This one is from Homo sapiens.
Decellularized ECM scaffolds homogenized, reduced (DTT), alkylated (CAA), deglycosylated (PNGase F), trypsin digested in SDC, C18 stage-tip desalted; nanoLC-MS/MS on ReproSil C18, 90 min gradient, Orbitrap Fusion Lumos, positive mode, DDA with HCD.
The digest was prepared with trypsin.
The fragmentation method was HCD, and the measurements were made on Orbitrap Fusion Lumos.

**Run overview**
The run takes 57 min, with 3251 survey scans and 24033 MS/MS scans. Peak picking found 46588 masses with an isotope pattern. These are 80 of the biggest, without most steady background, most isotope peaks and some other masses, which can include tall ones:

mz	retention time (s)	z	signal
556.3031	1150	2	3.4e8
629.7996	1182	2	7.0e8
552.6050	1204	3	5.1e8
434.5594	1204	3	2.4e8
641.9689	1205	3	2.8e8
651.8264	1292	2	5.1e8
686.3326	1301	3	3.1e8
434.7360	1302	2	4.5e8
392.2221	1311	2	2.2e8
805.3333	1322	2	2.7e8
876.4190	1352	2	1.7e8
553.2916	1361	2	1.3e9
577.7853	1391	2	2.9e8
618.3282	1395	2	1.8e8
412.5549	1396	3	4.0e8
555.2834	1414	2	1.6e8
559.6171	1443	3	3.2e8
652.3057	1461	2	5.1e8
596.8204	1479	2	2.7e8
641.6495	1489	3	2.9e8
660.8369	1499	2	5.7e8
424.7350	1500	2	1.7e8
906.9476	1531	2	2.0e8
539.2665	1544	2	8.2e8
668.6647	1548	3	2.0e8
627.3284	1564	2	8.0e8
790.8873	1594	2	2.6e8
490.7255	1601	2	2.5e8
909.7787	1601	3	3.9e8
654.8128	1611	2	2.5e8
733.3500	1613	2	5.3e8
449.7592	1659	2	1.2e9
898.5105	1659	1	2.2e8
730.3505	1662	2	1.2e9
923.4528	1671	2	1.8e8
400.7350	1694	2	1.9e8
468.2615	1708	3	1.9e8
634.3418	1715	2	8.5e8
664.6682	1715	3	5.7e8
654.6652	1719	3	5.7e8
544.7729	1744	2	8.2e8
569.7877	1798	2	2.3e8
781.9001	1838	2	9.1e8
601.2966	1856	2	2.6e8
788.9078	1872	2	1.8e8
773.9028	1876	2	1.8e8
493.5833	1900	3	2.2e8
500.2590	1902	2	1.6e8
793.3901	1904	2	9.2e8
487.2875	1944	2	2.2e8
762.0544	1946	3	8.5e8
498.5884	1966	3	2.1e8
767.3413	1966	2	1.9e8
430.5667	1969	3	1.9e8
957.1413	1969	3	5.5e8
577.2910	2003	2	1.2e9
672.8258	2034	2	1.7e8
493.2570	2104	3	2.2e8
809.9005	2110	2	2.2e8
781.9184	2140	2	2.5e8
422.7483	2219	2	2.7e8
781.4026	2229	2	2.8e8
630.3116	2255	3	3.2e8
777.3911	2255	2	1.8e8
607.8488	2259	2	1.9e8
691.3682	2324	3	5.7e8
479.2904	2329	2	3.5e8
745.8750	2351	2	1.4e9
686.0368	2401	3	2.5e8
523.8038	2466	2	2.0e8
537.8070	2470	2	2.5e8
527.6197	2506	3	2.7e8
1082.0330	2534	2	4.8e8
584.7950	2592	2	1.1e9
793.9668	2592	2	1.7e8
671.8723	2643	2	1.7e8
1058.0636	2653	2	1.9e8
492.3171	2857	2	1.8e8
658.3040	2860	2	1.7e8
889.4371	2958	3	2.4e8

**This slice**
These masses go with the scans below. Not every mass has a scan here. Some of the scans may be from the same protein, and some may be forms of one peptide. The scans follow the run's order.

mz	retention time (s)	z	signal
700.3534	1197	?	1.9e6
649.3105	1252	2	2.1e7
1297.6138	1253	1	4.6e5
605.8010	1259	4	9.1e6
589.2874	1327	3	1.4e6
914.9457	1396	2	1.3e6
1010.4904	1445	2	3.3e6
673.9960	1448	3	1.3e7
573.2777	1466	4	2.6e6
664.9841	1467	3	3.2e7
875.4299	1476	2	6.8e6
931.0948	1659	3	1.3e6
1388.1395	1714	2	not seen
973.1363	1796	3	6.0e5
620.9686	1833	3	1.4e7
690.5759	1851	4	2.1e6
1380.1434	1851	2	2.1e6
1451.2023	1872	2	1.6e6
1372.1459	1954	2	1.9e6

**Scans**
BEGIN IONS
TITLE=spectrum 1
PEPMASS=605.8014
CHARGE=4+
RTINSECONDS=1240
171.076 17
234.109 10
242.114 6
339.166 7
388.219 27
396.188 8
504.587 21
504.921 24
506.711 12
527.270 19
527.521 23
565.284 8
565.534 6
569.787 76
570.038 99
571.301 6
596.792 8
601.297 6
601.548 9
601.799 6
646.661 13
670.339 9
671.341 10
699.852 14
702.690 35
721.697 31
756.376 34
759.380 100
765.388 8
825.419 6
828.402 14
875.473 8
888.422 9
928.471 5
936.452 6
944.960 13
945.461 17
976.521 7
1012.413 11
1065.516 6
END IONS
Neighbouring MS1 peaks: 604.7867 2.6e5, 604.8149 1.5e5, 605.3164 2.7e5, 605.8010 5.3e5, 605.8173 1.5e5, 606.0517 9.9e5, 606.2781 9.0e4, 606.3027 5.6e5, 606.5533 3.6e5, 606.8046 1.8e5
Peptide call: GSP[+15.9949]GPAGPKGSP[+15.9949]GEAGRP[+15.9949]GEAGLP[+15.9949]GAK (confidence 0.25); alternatively GSPGPAGP[+15.9949]KGSP[+15.9949]GEAGRP[+15.9949]GEAGLP[+15.9949]GAK (confidence 0.10); alternatively something else (confidence 0.65)
The site of the modification is ambiguous.
Source protein: Collagen alpha-1(I) chain (COL1A1, P02452), if the peptide is right
Peak annotations for the leading candidate:
  171.076 int P[+15.9949]G
  242.114 int P[+15.9949]GA
  339.166 int P[+15.9949]GPA
  388.219 y4
  396.188 int P[+15.9949]GPAG
  504.587 y16³⁺
  504.921 y16³⁺ iso1
  569.787 y25⁴⁺
  570.038 y25⁴⁺ iso1
  571.301 y12²⁺
  601.297 p-H2O⁴⁺
  601.548 p-NH3⁴⁺
  601.799 p-NH3⁴⁺ iso1
  646.661 y21³⁺
  670.339 y22³⁺
  671.341 y14²⁺
  699.852 y15²⁺
  702.690 y23³⁺
  721.697 y24³⁺
  756.376 y16²⁺
  759.380 y25³⁺
  765.388 b9
  828.402 y18²⁺
  928.471 y10

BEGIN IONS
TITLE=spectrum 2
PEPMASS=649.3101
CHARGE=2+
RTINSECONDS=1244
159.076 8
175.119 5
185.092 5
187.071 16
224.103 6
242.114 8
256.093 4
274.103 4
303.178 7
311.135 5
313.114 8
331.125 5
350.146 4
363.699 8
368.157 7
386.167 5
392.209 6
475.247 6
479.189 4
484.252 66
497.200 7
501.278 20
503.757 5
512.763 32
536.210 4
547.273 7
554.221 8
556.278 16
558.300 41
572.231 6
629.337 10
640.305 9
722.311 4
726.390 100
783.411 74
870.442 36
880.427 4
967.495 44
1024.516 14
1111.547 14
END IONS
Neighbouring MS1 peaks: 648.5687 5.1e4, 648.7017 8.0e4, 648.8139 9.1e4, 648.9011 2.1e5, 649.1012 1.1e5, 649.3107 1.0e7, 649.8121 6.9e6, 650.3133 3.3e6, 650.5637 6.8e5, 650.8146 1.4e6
Peptide call: GESGPSGPAGPTGAR (confidence 0.99)
Source protein: Collagen alpha-1(I) chain (COL1A1, P02452)
Peak annotations:
  159.076 a2
  175.119 y1
  185.092 int PS
  187.071 b2
  224.103 int SGP-H2O
  242.114 int SGP
  256.093 b3-H2O
  274.103 b3
  303.178 y3
  313.114 b4-H2O
  331.125 b4
  363.699 y8²⁺
  392.209 y9²⁺
  475.247 y11-H2O²⁺
  484.252 y11²⁺
  497.200 b6-H2O
  501.278 y5
  503.757 y12-H2O²⁺
  512.763 y12²⁺
  547.273 y13-H2O²⁺
  554.221 b7-H2O
  556.278 y13²⁺
  558.300 y6
  572.231 b7
  629.337 y7
  640.305 p-H2O²⁺
  722.311 b9-H2O
  726.390 y8
  783.411 y9
  870.442 y10
  967.495 y11
  1024.516 y12
  1111.547 y13

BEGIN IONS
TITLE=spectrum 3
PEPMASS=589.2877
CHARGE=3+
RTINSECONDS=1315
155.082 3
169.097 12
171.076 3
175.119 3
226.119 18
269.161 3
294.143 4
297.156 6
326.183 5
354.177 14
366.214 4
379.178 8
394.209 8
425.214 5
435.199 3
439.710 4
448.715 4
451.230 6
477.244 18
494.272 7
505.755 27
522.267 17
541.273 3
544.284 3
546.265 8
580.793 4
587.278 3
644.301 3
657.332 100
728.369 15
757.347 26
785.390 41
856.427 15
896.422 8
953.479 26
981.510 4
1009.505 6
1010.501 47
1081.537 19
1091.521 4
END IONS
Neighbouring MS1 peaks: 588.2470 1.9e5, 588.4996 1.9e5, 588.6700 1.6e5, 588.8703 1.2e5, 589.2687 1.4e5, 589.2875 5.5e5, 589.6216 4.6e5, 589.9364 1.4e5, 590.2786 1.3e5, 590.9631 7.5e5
Peptide call: GARGEP[+15.9949]GPTGLP[+15.9949]GP[+15.9949]P[+15.9949]GER (confidence 0.30); alternatively something else (confidence 0.70)
Source protein: Collagen alpha-1(I) chain (COL1A1, P02452), if the peptide is right
Peak annotations:
  175.119 y1
  294.143 y5²⁺
  379.178 y7²⁺
  439.710 b10-H2O²⁺
  448.715 b10²⁺
  587.278 y5
  644.301 y6
  757.347 y7
  896.422 b10
  981.510 a11
  1009.505 b11

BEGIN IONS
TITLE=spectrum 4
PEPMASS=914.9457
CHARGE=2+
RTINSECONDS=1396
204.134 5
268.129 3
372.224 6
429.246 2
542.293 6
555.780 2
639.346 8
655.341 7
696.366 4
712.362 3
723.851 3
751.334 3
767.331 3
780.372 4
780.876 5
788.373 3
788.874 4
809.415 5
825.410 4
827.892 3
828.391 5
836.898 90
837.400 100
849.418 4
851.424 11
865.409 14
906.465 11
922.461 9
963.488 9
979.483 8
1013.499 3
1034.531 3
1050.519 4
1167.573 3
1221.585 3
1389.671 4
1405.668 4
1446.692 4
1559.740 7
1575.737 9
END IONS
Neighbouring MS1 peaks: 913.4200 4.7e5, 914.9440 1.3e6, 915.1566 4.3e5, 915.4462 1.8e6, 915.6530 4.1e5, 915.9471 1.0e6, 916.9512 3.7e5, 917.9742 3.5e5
Peptide call: VGP[+15.9949]P[+15.9949]GPSGNAGPP[+15.9949]GPP[+15.9949]GPAGK (confidence 0.25); alternatively VGPP[+15.9949]GPSGNAGPP[+15.9949]GP[+15.9949]P[+15.9949]GPAGK (confidence 0.20); alternatively VGPP[+15.9949]GPSGNAGP[+15.9949]P[+15.9949]GPP[+15.9949]GPAGK (confidence 0.20); alternatively something else (confidence 0.35)
The site of the modification is ambiguous.
Source protein: Collagen alpha-1(I) chain (COL1A1, P02452), if the peptide is right
Peak annotations for the leading candidate:
  204.134 y2
  268.129 int P[+15.9949]GP
  372.224 y4
  429.246 y5
  542.293 y6
  639.346 y7
  696.366 y8
  723.851 y17²⁺
  780.372 y18²⁺
  780.876 y18²⁺ iso1
  809.415 y9
  827.892 y19-H2O²⁺
  828.391 y19-NH3²⁺
  836.898 y19²⁺
  837.400 y19²⁺ iso1
  865.409 y20²⁺
  906.465 y10
  963.488 y11
  1034.531 y12
  1389.671 y16
  1446.692 y17
  1559.740 y18

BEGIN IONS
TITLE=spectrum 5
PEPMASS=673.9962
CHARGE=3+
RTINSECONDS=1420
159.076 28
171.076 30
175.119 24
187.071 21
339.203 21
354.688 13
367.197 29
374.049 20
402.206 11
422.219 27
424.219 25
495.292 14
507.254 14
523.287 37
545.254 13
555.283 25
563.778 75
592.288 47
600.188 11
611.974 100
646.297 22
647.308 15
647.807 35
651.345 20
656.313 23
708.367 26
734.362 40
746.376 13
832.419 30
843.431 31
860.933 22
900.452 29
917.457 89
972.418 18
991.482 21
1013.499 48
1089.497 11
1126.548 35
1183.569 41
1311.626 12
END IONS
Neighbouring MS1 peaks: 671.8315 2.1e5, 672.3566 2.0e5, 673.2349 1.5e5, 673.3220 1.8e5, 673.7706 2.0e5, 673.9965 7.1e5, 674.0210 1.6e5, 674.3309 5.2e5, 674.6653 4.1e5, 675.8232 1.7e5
Peptide call: GEP[+15.9949]GPVGVQGP[+15.9949]P[+15.9949]GPAGEEGKR (confidence 0.90)
Source protein: Collagen alpha-1(I) chain (COL1A1, P02452)
Peak annotations:
  159.076 a2
  171.076 int P[+15.9949]G
  175.119 y1
  187.071 b2
  367.197 int P[+15.9949]GPV
  422.219 y8²⁺
  424.219 int P[+15.9949]GPVG
  507.254 y10²⁺
  523.287 int P[+15.9949]GPVGV
  563.778 y11²⁺
  592.288 y12²⁺
  611.974 y19³⁺
  647.308 y13-H2O²⁺
  647.807 y13-NH3²⁺
  656.313 y13²⁺
  734.362 y15²⁺
  746.376 y7
  832.419 y17²⁺
  843.431 y8
  860.933 y18²⁺
  900.452 y9
  917.457 y19²⁺
  1013.499 y10
  1126.548 y11
  1183.569 y12
  1311.626 y13

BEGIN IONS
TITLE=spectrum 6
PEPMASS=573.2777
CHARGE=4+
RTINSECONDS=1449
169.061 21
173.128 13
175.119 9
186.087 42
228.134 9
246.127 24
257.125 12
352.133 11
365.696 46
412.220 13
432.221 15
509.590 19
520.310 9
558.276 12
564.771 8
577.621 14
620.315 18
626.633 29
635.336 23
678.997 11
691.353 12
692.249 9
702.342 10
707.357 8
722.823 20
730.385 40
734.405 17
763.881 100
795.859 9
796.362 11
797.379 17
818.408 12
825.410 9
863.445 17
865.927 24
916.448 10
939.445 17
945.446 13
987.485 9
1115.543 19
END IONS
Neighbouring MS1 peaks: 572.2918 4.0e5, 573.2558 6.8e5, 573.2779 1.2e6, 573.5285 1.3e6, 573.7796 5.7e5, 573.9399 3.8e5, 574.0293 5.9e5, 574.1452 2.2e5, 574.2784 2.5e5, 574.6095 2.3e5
Peptide call: GQAGVM[+15.9949]GFP[+15.9949]GP[+15.9949]KGAAGEP[+15.9949]GKAGER (confidence 0.75); alternatively something else (confidence 0.25)
Source protein: Collagen alpha-1(I) chain (COL1A1, P02452), if the peptide is right
Peak annotations:
  169.061 b2-NH3
  175.119 y1
  186.087 b2
  228.134 int AGV
  257.125 b3
  352.133 int M[+15.9949]GF
  365.696 y7²⁺
  412.220 int P[+15.9949]GP[+15.9949]K
  432.221 y4
  509.590 y16³⁺
  558.276 y12²⁺
  577.621 y18³⁺
  626.633 y19³⁺
  702.342 y22³⁺
  707.357 y15²⁺
  730.385 y7
  763.881 y16²⁺
  865.927 y18²⁺
  916.448 y9
  939.445 y19²⁺
  987.485 y10
  1115.543 y12

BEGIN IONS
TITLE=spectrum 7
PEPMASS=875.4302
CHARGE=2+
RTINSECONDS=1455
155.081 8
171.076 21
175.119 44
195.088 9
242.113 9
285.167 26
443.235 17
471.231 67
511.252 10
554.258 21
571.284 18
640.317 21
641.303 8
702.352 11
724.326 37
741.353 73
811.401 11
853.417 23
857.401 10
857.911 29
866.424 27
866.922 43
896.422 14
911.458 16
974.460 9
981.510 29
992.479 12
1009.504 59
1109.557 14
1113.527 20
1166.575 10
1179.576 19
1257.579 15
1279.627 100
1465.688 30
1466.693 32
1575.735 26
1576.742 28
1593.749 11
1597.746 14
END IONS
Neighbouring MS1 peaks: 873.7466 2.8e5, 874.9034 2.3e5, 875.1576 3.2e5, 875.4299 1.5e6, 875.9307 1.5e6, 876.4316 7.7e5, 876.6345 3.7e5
Peptide call: GARGEP[+15.9949]GPTGLP[+15.9949]GPP[+15.9949]GER (confidence 0.70); alternatively something else (confidence 0.30)
Source protein: Collagen alpha-1(I) chain (COL1A1, P02452), if the peptide is right
Peak annotations:
  155.081 int GP
  171.076 int P[+15.9949]G
  175.119 y1
  285.167 b3
  443.235 a5
  471.231 b5
  554.258 y5-NH3
  571.284 y5
  640.317 y13²⁺
  641.303 b7
  724.326 y7-NH3
  741.353 y7
  811.401 y16²⁺
  866.424 p-H2O²⁺
  866.922 p-NH3²⁺
  896.422 b10
  911.458 y9
  981.510 a11
  992.479 b11-NH3
  1009.504 b11
  1109.557 y11
  1166.575 y12
  1179.576 b13
  1279.627 y13
  1465.688 y15
  1466.693 y15 iso1
  1575.735 b17
  1576.742 b17 iso1

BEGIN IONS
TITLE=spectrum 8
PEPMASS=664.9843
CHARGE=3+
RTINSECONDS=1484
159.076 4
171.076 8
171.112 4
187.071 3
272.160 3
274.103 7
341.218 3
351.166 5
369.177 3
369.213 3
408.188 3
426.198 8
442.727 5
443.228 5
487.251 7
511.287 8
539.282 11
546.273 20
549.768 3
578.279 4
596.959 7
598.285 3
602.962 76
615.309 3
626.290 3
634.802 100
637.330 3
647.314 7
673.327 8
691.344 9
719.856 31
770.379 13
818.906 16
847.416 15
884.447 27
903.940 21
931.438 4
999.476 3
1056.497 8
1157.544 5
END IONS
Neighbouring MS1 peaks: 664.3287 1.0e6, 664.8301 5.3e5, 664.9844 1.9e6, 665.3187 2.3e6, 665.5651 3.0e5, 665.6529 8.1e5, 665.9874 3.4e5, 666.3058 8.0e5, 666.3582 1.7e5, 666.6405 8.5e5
Peptide call: GEP[+15.9949]GPTGLP[+15.9949]GPP[+15.9949]GERGGP[+15.9949]GSR (confidence 0.70); alternatively something else (confidence 0.30)
Source protein: Collagen alpha-1(I) chain (COL1A1, P02452), if the peptide is right
Peak annotations:
  159.076 a2
  171.076 int P[+15.9949]G
  171.112 int GL
  187.071 b2
  272.160 int TGL
  369.177 int P[+15.9949]GPT
  369.213 int PTGL
  426.198 int P[+15.9949]GPTG
  539.282 int P[+15.9949]GPTGL
  549.768 y11²⁺
  578.279 y12²⁺
  602.962 y19³⁺
  626.290 y13-NH3²⁺
  634.802 y13²⁺
  691.344 y14²⁺
  719.856 y15²⁺
  770.379 y16²⁺
  818.906 y17²⁺
  847.416 y18²⁺
  903.940 y19²⁺

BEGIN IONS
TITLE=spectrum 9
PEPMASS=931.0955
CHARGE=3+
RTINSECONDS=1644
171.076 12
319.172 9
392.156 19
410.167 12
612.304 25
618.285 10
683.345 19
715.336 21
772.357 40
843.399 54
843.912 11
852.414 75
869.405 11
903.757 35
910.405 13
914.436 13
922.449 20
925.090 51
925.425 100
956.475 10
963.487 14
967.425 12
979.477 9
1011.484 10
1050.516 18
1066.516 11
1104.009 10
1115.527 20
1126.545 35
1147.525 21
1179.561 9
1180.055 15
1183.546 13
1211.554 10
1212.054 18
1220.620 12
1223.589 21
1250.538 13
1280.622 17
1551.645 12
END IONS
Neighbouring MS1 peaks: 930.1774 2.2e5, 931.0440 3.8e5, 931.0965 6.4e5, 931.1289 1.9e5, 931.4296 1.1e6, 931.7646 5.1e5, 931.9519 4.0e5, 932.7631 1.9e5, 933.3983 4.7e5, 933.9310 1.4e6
Peptide call: QGPSGASGERGP[+15.9949]P[+15.9949]GP[+15.9949]MGPP[+15.9949]GLAGPP[+15.9949]GESGR (confidence 0.20); alternatively QGPSGASGERGP[+15.9949]P[+15.9949]GPM[+15.9949]GPP[+15.9949]GLAGPP[+15.9949]GESGR (confidence 0.15); alternatively something else (confidence 0.65)
The site of the modification is ambiguous.
Source protein: Collagen alpha-1(I) chain (COL1A1, P02452), if the peptide is right
Peak annotations for the leading candidate:
  171.076 int GP[+15.9949]
  319.172 y3
  410.167 b5-NH3
  612.304 y13²⁺
  618.285 y6
  715.336 y7
  772.357 y8
  843.399 y9
  869.405 y28³⁺
  910.405 b10-NH3
  925.090 p-H2O³⁺
  925.425 p-NH3³⁺
  956.475 y10
  967.425 b11-NH3
  1104.009 y23²⁺
  1126.545 y12
  1147.525 y24²⁺
  1211.554 y26²⁺
  1212.054 y26²⁺ iso1
  1223.589 y13
  1250.538 b14-NH3
  1280.622 y14
  1551.645 b17-NH3

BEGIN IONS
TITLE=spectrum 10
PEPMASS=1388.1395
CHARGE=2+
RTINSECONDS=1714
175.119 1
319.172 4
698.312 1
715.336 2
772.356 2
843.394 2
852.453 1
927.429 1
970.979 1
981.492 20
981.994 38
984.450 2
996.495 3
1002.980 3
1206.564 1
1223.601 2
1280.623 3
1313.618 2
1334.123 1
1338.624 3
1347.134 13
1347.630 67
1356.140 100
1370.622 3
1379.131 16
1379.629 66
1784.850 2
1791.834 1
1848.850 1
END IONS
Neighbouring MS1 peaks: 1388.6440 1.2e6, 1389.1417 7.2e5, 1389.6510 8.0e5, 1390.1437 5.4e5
Peptide call: QGPSGASGERGPP[+15.9949]GPM[+15.9949]GPP[+15.9949]GLAGPP[+15.9949]GESGR (confidence 0.15); alternatively QGPSGASGERGP[+15.9949]P[+15.9949]GPMGPP[+15.9949]GLAGPP[+15.9949]GESGR (confidence 0.05); alternatively QGPSGASGERGPP[+15.9949]GP[+15.9949]MGPP[+15.9949]GLAGPP[+15.9949]GESGR (confidence 0.05); alternatively something else (confidence 0.75)
The site of the modification is ambiguous.
Source protein: Collagen alpha-1(I) chain (COL1A1, P02452), if the peptide is right
Peak annotations for the leading candidate:
  175.119 y1
  319.172 y3
  698.312 y7-NH3
  715.336 y7
  772.356 y8
  843.394 y9
  927.429 b10
  970.979 y21-CH4SO²⁺
  984.450 b11
  1002.980 y21²⁺
  1206.564 y13-NH3
  1223.601 y13
  1280.623 y14
  1356.140 p-CH4SO²⁺
  1379.131 p-H2O²⁺
  1379.629 p-NH3²⁺
  1784.850 y20-CH4SO
  1791.834 y19
  1848.850 y20

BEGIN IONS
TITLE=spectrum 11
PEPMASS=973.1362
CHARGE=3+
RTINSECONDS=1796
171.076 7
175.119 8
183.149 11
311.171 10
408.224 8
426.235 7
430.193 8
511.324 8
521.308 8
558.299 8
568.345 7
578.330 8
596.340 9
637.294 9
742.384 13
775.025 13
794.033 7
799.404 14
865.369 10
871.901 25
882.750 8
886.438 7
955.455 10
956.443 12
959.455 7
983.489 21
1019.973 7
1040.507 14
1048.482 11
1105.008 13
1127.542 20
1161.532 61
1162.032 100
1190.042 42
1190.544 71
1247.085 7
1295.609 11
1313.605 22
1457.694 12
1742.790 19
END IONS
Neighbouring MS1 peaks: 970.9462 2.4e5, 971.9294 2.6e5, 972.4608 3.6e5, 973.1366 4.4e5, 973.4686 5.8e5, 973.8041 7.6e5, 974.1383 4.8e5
Peptide call: GLTGPIGP[+15.9949]P[+15.9949]GP[+15.9949]AGAP[+15.9949]GDKGESGPSGP[+15.9949]AGPTGAR (confidence 0.40); alternatively something else (confidence 0.60)
Source protein: Collagen alpha-1(I) chain (COL1A1, P02452), if the peptide is right
Peak annotations:
  171.076 int GP[+15.9949]
  175.119 y1
  311.171 b4-H2O
  408.224 b5-H2O
  426.235 b5
  430.193 int DKGE
  521.308 b6-H2O
  558.299 y6
  568.345 a7
  578.330 b7-H2O
  596.340 b7
  742.384 y8
  799.404 y9
  882.750 y30³⁺
  886.438 y10
  983.489 y11
  1019.973 y23²⁺
  1040.507 y12
  1048.482 y24²⁺
  1105.008 y25²⁺
  1127.542 y13
  1161.532 y26²⁺
  1162.032 y26²⁺ iso1
  1190.042 y27²⁺
  1190.544 y27²⁺ iso1
  1313.605 y15

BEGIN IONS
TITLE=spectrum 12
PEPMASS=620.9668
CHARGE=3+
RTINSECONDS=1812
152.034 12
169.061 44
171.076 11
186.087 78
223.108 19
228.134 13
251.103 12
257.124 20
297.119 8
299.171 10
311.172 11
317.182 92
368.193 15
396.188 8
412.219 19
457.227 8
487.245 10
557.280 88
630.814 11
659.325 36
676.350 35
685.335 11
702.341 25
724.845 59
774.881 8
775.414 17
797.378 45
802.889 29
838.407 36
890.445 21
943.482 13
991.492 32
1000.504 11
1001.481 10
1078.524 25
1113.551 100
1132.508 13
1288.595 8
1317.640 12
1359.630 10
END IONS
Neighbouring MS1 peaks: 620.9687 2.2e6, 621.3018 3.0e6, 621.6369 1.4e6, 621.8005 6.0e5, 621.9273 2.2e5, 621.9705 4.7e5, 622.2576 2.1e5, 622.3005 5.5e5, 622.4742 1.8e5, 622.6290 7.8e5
Peptide call: GQAGVMGFP[+15.9949]GP[+15.9949]KGAAGEP[+15.9949]GK (confidence 0.75); alternatively something else (confidence 0.25)
Source protein: Collagen alpha-1(I) chain (COL1A1, P02452), if the peptide is right
Peak annotations:
  169.061 b2-NH3
  171.076 int P[+15.9949]G
  186.087 b2
  228.134 int AGV
  257.124 b3
  297.119 b4-NH3
  299.171 y3-H2O
  317.182 y3
  396.188 b5-NH3
  412.219 int P[+15.9949]GP[+15.9949]K
  557.280 y12²⁺
  630.814 y13²⁺
  659.325 y14²⁺
  702.341 y8
  724.845 y15²⁺
  802.889 y17²⁺
  838.407 y18²⁺
  943.482 y10
  1000.504 y11
  1113.551 y12
  1317.640 y14

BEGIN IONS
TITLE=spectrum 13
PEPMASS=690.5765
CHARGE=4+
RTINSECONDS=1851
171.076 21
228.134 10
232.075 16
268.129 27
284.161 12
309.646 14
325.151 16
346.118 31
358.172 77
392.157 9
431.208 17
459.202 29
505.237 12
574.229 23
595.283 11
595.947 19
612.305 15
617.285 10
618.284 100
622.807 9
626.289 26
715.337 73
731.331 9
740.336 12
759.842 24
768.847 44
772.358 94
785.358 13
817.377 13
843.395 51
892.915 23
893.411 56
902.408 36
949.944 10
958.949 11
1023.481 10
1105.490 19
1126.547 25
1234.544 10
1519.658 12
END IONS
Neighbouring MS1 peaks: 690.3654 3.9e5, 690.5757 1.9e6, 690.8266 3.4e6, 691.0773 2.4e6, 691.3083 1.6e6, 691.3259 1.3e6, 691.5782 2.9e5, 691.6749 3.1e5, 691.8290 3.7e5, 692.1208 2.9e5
Peptide call: QGPSGASGERGPP[+15.9949]GPMGPP[+15.9949]GLAGPP[+15.9949]GESGR (confidence 0.35); alternatively something else (confidence 0.65)
Source protein: Collagen alpha-1(I) chain (COL1A1, P02452), if the peptide is right
Peak annotations:
  171.076 int P[+15.9949]G
  268.129 int GPP[+15.9949]
  284.161 int P[+15.9949]GL
  309.646 y6²⁺
  325.151 int GPP[+15.9949]G
  358.172 y7²⁺
  505.237 y5
  612.305 y13²⁺
  617.285 b14-H2O²⁺
  618.284 y6
  626.289 b14²⁺
  715.337 y7
  731.331 b16-H2O²⁺
  740.336 b16²⁺
  759.842 b17-H2O²⁺
  768.847 b17²⁺
  772.358 y8
  817.377 b18²⁺
  843.395 y9
  902.408 b20²⁺
  949.944 b21-H2O²⁺
  958.949 b21²⁺
  1126.547 y12
  1234.544 b14-NH3
  1519.658 b17-NH3

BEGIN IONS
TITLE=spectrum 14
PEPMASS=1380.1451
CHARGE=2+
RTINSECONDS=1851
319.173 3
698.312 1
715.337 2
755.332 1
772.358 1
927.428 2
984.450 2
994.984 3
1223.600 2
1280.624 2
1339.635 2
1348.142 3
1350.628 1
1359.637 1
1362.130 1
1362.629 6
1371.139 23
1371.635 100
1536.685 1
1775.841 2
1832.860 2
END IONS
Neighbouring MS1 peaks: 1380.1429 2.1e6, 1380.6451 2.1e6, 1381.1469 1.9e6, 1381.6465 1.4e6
Peptide call: QGPSGASGERGPP[+15.9949]GPMGPP[+15.9949]GLAGPP[+15.9949]GESGR (confidence 0.25); alternatively something else (confidence 0.75)
Source protein: Collagen alpha-1(I) chain (COL1A1, P02452), if the peptide is right
Peak annotations:
  319.173 y3
  698.312 y7-NH3
  715.337 y7
  755.332 y8-NH3
  772.358 y8
  927.428 b10
  984.450 b11
  994.984 y21²⁺
  1223.600 y13
  1280.624 y14
  1371.139 p-H2O²⁺
  1371.635 p-NH3²⁺
  1536.685 b17
  1775.841 y19
  1832.860 y20

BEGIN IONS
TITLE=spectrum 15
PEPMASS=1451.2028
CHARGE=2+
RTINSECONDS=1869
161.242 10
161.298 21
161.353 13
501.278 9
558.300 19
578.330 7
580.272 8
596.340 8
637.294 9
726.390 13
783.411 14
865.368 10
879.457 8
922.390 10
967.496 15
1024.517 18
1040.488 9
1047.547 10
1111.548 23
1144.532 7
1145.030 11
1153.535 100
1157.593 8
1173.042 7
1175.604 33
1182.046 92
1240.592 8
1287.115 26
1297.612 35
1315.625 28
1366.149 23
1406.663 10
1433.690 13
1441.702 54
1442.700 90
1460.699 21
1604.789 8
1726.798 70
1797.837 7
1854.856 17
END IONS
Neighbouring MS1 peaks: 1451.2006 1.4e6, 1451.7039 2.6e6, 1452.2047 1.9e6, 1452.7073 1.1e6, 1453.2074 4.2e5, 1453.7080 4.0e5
Peptide call: not identified

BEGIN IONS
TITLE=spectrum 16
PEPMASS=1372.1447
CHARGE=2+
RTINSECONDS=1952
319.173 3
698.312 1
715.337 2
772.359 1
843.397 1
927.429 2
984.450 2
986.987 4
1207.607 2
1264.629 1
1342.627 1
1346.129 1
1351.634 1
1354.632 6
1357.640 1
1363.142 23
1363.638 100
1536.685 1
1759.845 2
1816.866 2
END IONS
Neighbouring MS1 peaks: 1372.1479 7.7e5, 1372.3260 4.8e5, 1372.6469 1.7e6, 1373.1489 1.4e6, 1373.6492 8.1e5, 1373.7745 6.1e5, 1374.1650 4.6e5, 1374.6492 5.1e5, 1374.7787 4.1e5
Peptide call: QGPSGASGERGPP[+15.9949]GPMGPPGLAGPP[+15.9949]GESGR (confidence 0.30); alternatively something else (confidence 0.70)
Source protein: Collagen alpha-1(I) chain (COL1A1, P02452), if the peptide is right
Peak annotations:
  319.173 y3
  698.312 y7-NH3
  715.337 y7
  772.359 y8
  843.397 y9
  927.429 b10
  984.450 b11
  986.987 y21²⁺
  1207.607 y13
  1264.629 y14
  1363.142 p-H2O²⁺
  1363.638 p-NH3²⁺
  1536.685 b17
  1759.845 y19
  1816.866 y20

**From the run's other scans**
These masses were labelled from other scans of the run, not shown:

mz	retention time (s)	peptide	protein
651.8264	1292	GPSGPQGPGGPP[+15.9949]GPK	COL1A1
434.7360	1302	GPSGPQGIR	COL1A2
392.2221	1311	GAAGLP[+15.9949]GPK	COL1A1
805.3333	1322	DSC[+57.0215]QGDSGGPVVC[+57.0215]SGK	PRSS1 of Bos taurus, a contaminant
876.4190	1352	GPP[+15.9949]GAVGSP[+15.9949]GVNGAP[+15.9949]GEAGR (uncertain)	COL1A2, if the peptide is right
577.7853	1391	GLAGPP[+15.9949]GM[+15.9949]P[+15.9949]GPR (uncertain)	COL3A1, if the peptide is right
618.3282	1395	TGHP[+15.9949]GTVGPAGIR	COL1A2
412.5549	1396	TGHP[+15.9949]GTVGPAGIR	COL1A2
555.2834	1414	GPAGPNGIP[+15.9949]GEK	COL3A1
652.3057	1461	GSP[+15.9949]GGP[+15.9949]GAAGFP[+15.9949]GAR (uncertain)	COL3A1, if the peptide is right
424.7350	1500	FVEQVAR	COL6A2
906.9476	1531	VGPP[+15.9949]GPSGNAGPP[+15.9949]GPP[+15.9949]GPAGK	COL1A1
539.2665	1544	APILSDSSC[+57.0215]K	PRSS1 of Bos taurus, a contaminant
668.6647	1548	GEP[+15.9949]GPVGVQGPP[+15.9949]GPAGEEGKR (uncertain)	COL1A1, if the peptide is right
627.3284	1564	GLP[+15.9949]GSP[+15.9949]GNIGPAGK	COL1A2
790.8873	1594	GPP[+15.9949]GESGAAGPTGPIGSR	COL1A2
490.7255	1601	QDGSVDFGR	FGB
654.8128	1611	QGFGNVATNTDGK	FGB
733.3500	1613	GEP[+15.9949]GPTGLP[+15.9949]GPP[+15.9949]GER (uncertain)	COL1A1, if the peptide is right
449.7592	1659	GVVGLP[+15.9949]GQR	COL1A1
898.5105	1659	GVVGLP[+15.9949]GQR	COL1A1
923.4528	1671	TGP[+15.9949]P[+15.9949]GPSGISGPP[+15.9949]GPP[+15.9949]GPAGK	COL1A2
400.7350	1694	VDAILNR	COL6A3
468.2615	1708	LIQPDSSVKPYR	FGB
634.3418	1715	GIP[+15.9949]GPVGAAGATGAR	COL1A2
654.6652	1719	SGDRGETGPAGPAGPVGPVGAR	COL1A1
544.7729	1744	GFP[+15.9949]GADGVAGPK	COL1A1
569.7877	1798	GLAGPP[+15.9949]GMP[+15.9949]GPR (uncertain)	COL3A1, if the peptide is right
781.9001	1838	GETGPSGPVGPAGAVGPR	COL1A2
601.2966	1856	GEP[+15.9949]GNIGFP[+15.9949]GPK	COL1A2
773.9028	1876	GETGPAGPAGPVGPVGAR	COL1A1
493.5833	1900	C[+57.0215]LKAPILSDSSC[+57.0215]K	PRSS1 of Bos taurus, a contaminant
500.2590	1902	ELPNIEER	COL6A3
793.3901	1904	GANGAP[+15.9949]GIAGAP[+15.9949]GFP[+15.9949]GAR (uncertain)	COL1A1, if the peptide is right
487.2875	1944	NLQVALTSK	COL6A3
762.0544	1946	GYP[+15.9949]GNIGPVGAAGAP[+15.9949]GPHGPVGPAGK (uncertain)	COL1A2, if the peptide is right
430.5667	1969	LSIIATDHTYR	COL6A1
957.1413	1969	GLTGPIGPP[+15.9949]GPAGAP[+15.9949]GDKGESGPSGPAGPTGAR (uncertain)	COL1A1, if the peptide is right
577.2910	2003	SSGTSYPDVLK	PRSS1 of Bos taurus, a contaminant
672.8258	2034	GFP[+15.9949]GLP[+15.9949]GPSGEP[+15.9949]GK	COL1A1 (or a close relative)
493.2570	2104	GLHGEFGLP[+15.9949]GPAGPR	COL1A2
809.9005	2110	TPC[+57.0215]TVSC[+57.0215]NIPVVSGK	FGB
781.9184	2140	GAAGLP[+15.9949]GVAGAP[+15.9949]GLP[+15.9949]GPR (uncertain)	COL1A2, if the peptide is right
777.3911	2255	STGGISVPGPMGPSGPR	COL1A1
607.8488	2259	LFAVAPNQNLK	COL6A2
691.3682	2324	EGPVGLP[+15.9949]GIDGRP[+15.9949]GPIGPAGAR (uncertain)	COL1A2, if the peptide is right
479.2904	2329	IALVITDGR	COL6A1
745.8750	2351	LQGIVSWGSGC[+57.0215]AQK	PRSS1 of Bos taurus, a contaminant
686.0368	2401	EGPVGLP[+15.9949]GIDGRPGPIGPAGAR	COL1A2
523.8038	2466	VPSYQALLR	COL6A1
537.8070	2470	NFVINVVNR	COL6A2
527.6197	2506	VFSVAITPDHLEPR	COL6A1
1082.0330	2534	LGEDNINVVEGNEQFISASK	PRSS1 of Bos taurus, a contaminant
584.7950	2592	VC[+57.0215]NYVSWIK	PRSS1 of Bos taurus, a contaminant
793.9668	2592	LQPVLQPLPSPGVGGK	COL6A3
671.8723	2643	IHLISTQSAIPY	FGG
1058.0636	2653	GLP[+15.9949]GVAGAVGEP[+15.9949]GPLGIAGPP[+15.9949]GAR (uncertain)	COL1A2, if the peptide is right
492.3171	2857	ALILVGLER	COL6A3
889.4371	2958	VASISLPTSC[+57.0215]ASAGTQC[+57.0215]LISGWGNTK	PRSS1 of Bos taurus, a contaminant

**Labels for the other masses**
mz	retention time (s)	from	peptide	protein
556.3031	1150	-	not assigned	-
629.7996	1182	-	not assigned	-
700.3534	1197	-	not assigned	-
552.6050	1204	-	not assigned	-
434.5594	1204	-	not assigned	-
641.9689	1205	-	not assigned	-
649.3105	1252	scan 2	GESGPSGPAGPTGAR	COL1A1
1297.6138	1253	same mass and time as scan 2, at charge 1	GESGPSGPAGPTGAR	COL1A1
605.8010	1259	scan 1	GSP[+15.9949]GPAGPKGSP[+15.9949]GEAGRP[+15.9949]GEAGLP[+15.9949]GAK (only a guess)	COL1A1, if the peptide is right
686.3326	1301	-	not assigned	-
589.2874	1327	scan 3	GARGEP[+15.9949]GPTGLP[+15.9949]GP[+15.9949]P[+15.9949]GER (only a guess)	COL1A1, if the peptide is right
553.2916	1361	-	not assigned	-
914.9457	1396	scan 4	VGP[+15.9949]P[+15.9949]GPSGNAGPP[+15.9949]GPP[+15.9949]GPAGK (only a guess)	COL1A1, if the peptide is right
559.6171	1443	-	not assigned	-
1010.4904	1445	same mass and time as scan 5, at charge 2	GEP[+15.9949]GPVGVQGP[+15.9949]P[+15.9949]GPAGEEGKR	COL1A1
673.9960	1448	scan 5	GEP[+15.9949]GPVGVQGP[+15.9949]P[+15.9949]GPAGEEGKR	COL1A1
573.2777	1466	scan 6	GQAGVM[+15.9949]GFP[+15.9949]GP[+15.9949]KGAAGEP[+15.9949]GKAGER (uncertain)	COL1A1, if the peptide is right
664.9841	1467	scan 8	GEP[+15.9949]GPTGLP[+15.9949]GPP[+15.9949]GERGGP[+15.9949]GSR (uncertain)	COL1A1, if the peptide is right
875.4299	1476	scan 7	GARGEP[+15.9949]GPTGLP[+15.9949]GPP[+15.9949]GER (uncertain)	COL1A1, if the peptide is right
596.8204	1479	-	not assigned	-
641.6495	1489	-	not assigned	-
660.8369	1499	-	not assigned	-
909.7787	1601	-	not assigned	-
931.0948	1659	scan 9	QGPSGASGERGP[+15.9949]P[+15.9949]GP[+15.9949]MGPP[+15.9949]GLAGPP[+15.9949]GESGR (only a guess)	COL1A1, if the peptide is right
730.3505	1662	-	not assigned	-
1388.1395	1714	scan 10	QGPSGASGERGPP[+15.9949]GPM[+15.9949]GPP[+15.9949]GLAGPP[+15.9949]GESGR (only a guess)	COL1A1, if the peptide is right
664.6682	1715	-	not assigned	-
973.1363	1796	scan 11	GLTGPIGP[+15.9949]P[+15.9949]GP[+15.9949]AGAP[+15.9949]GDKGESGPSGP[+15.9949]AGPTGAR (only a guess)	COL1A1, if the peptide is right
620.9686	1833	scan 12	GQAGVMGFP[+15.9949]GP[+15.9949]KGAAGEP[+15.9949]GK (uncertain)	COL1A1, if the peptide is right
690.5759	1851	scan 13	QGPSGASGERGPP[+15.9949]GPMGPP[+15.9949]GLAGPP[+15.9949]GESGR (only a guess)	COL1A1, if the peptide is right
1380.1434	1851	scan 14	QGPSGASGERGPP[+15.9949]GPMGPP[+15.9949]GLAGPP[+15.9949]GESGR (only a guess)	COL1A1, if the peptide is right
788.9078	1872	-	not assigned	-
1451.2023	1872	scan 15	not assigned	-
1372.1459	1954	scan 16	QGPSGASGERGPP[+15.9949]GPMGPPGLAGPP[+15.9949]GESGR (only a guess)	COL1A1, if the peptide is right
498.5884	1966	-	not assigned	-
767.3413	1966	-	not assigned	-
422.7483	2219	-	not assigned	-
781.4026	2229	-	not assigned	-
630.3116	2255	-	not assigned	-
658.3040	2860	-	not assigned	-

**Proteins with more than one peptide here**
- Scans 2 and 5: 2 peptides of Collagen alpha-1(I) chain (COL1A1, P02452). These scans cover residues 449-469 and 782-796 of its 1464 residues. Scans 1, 3, 4, 6, 7, 8, 9, 10, 11, 12, 13, 14 and 16 may belong here too.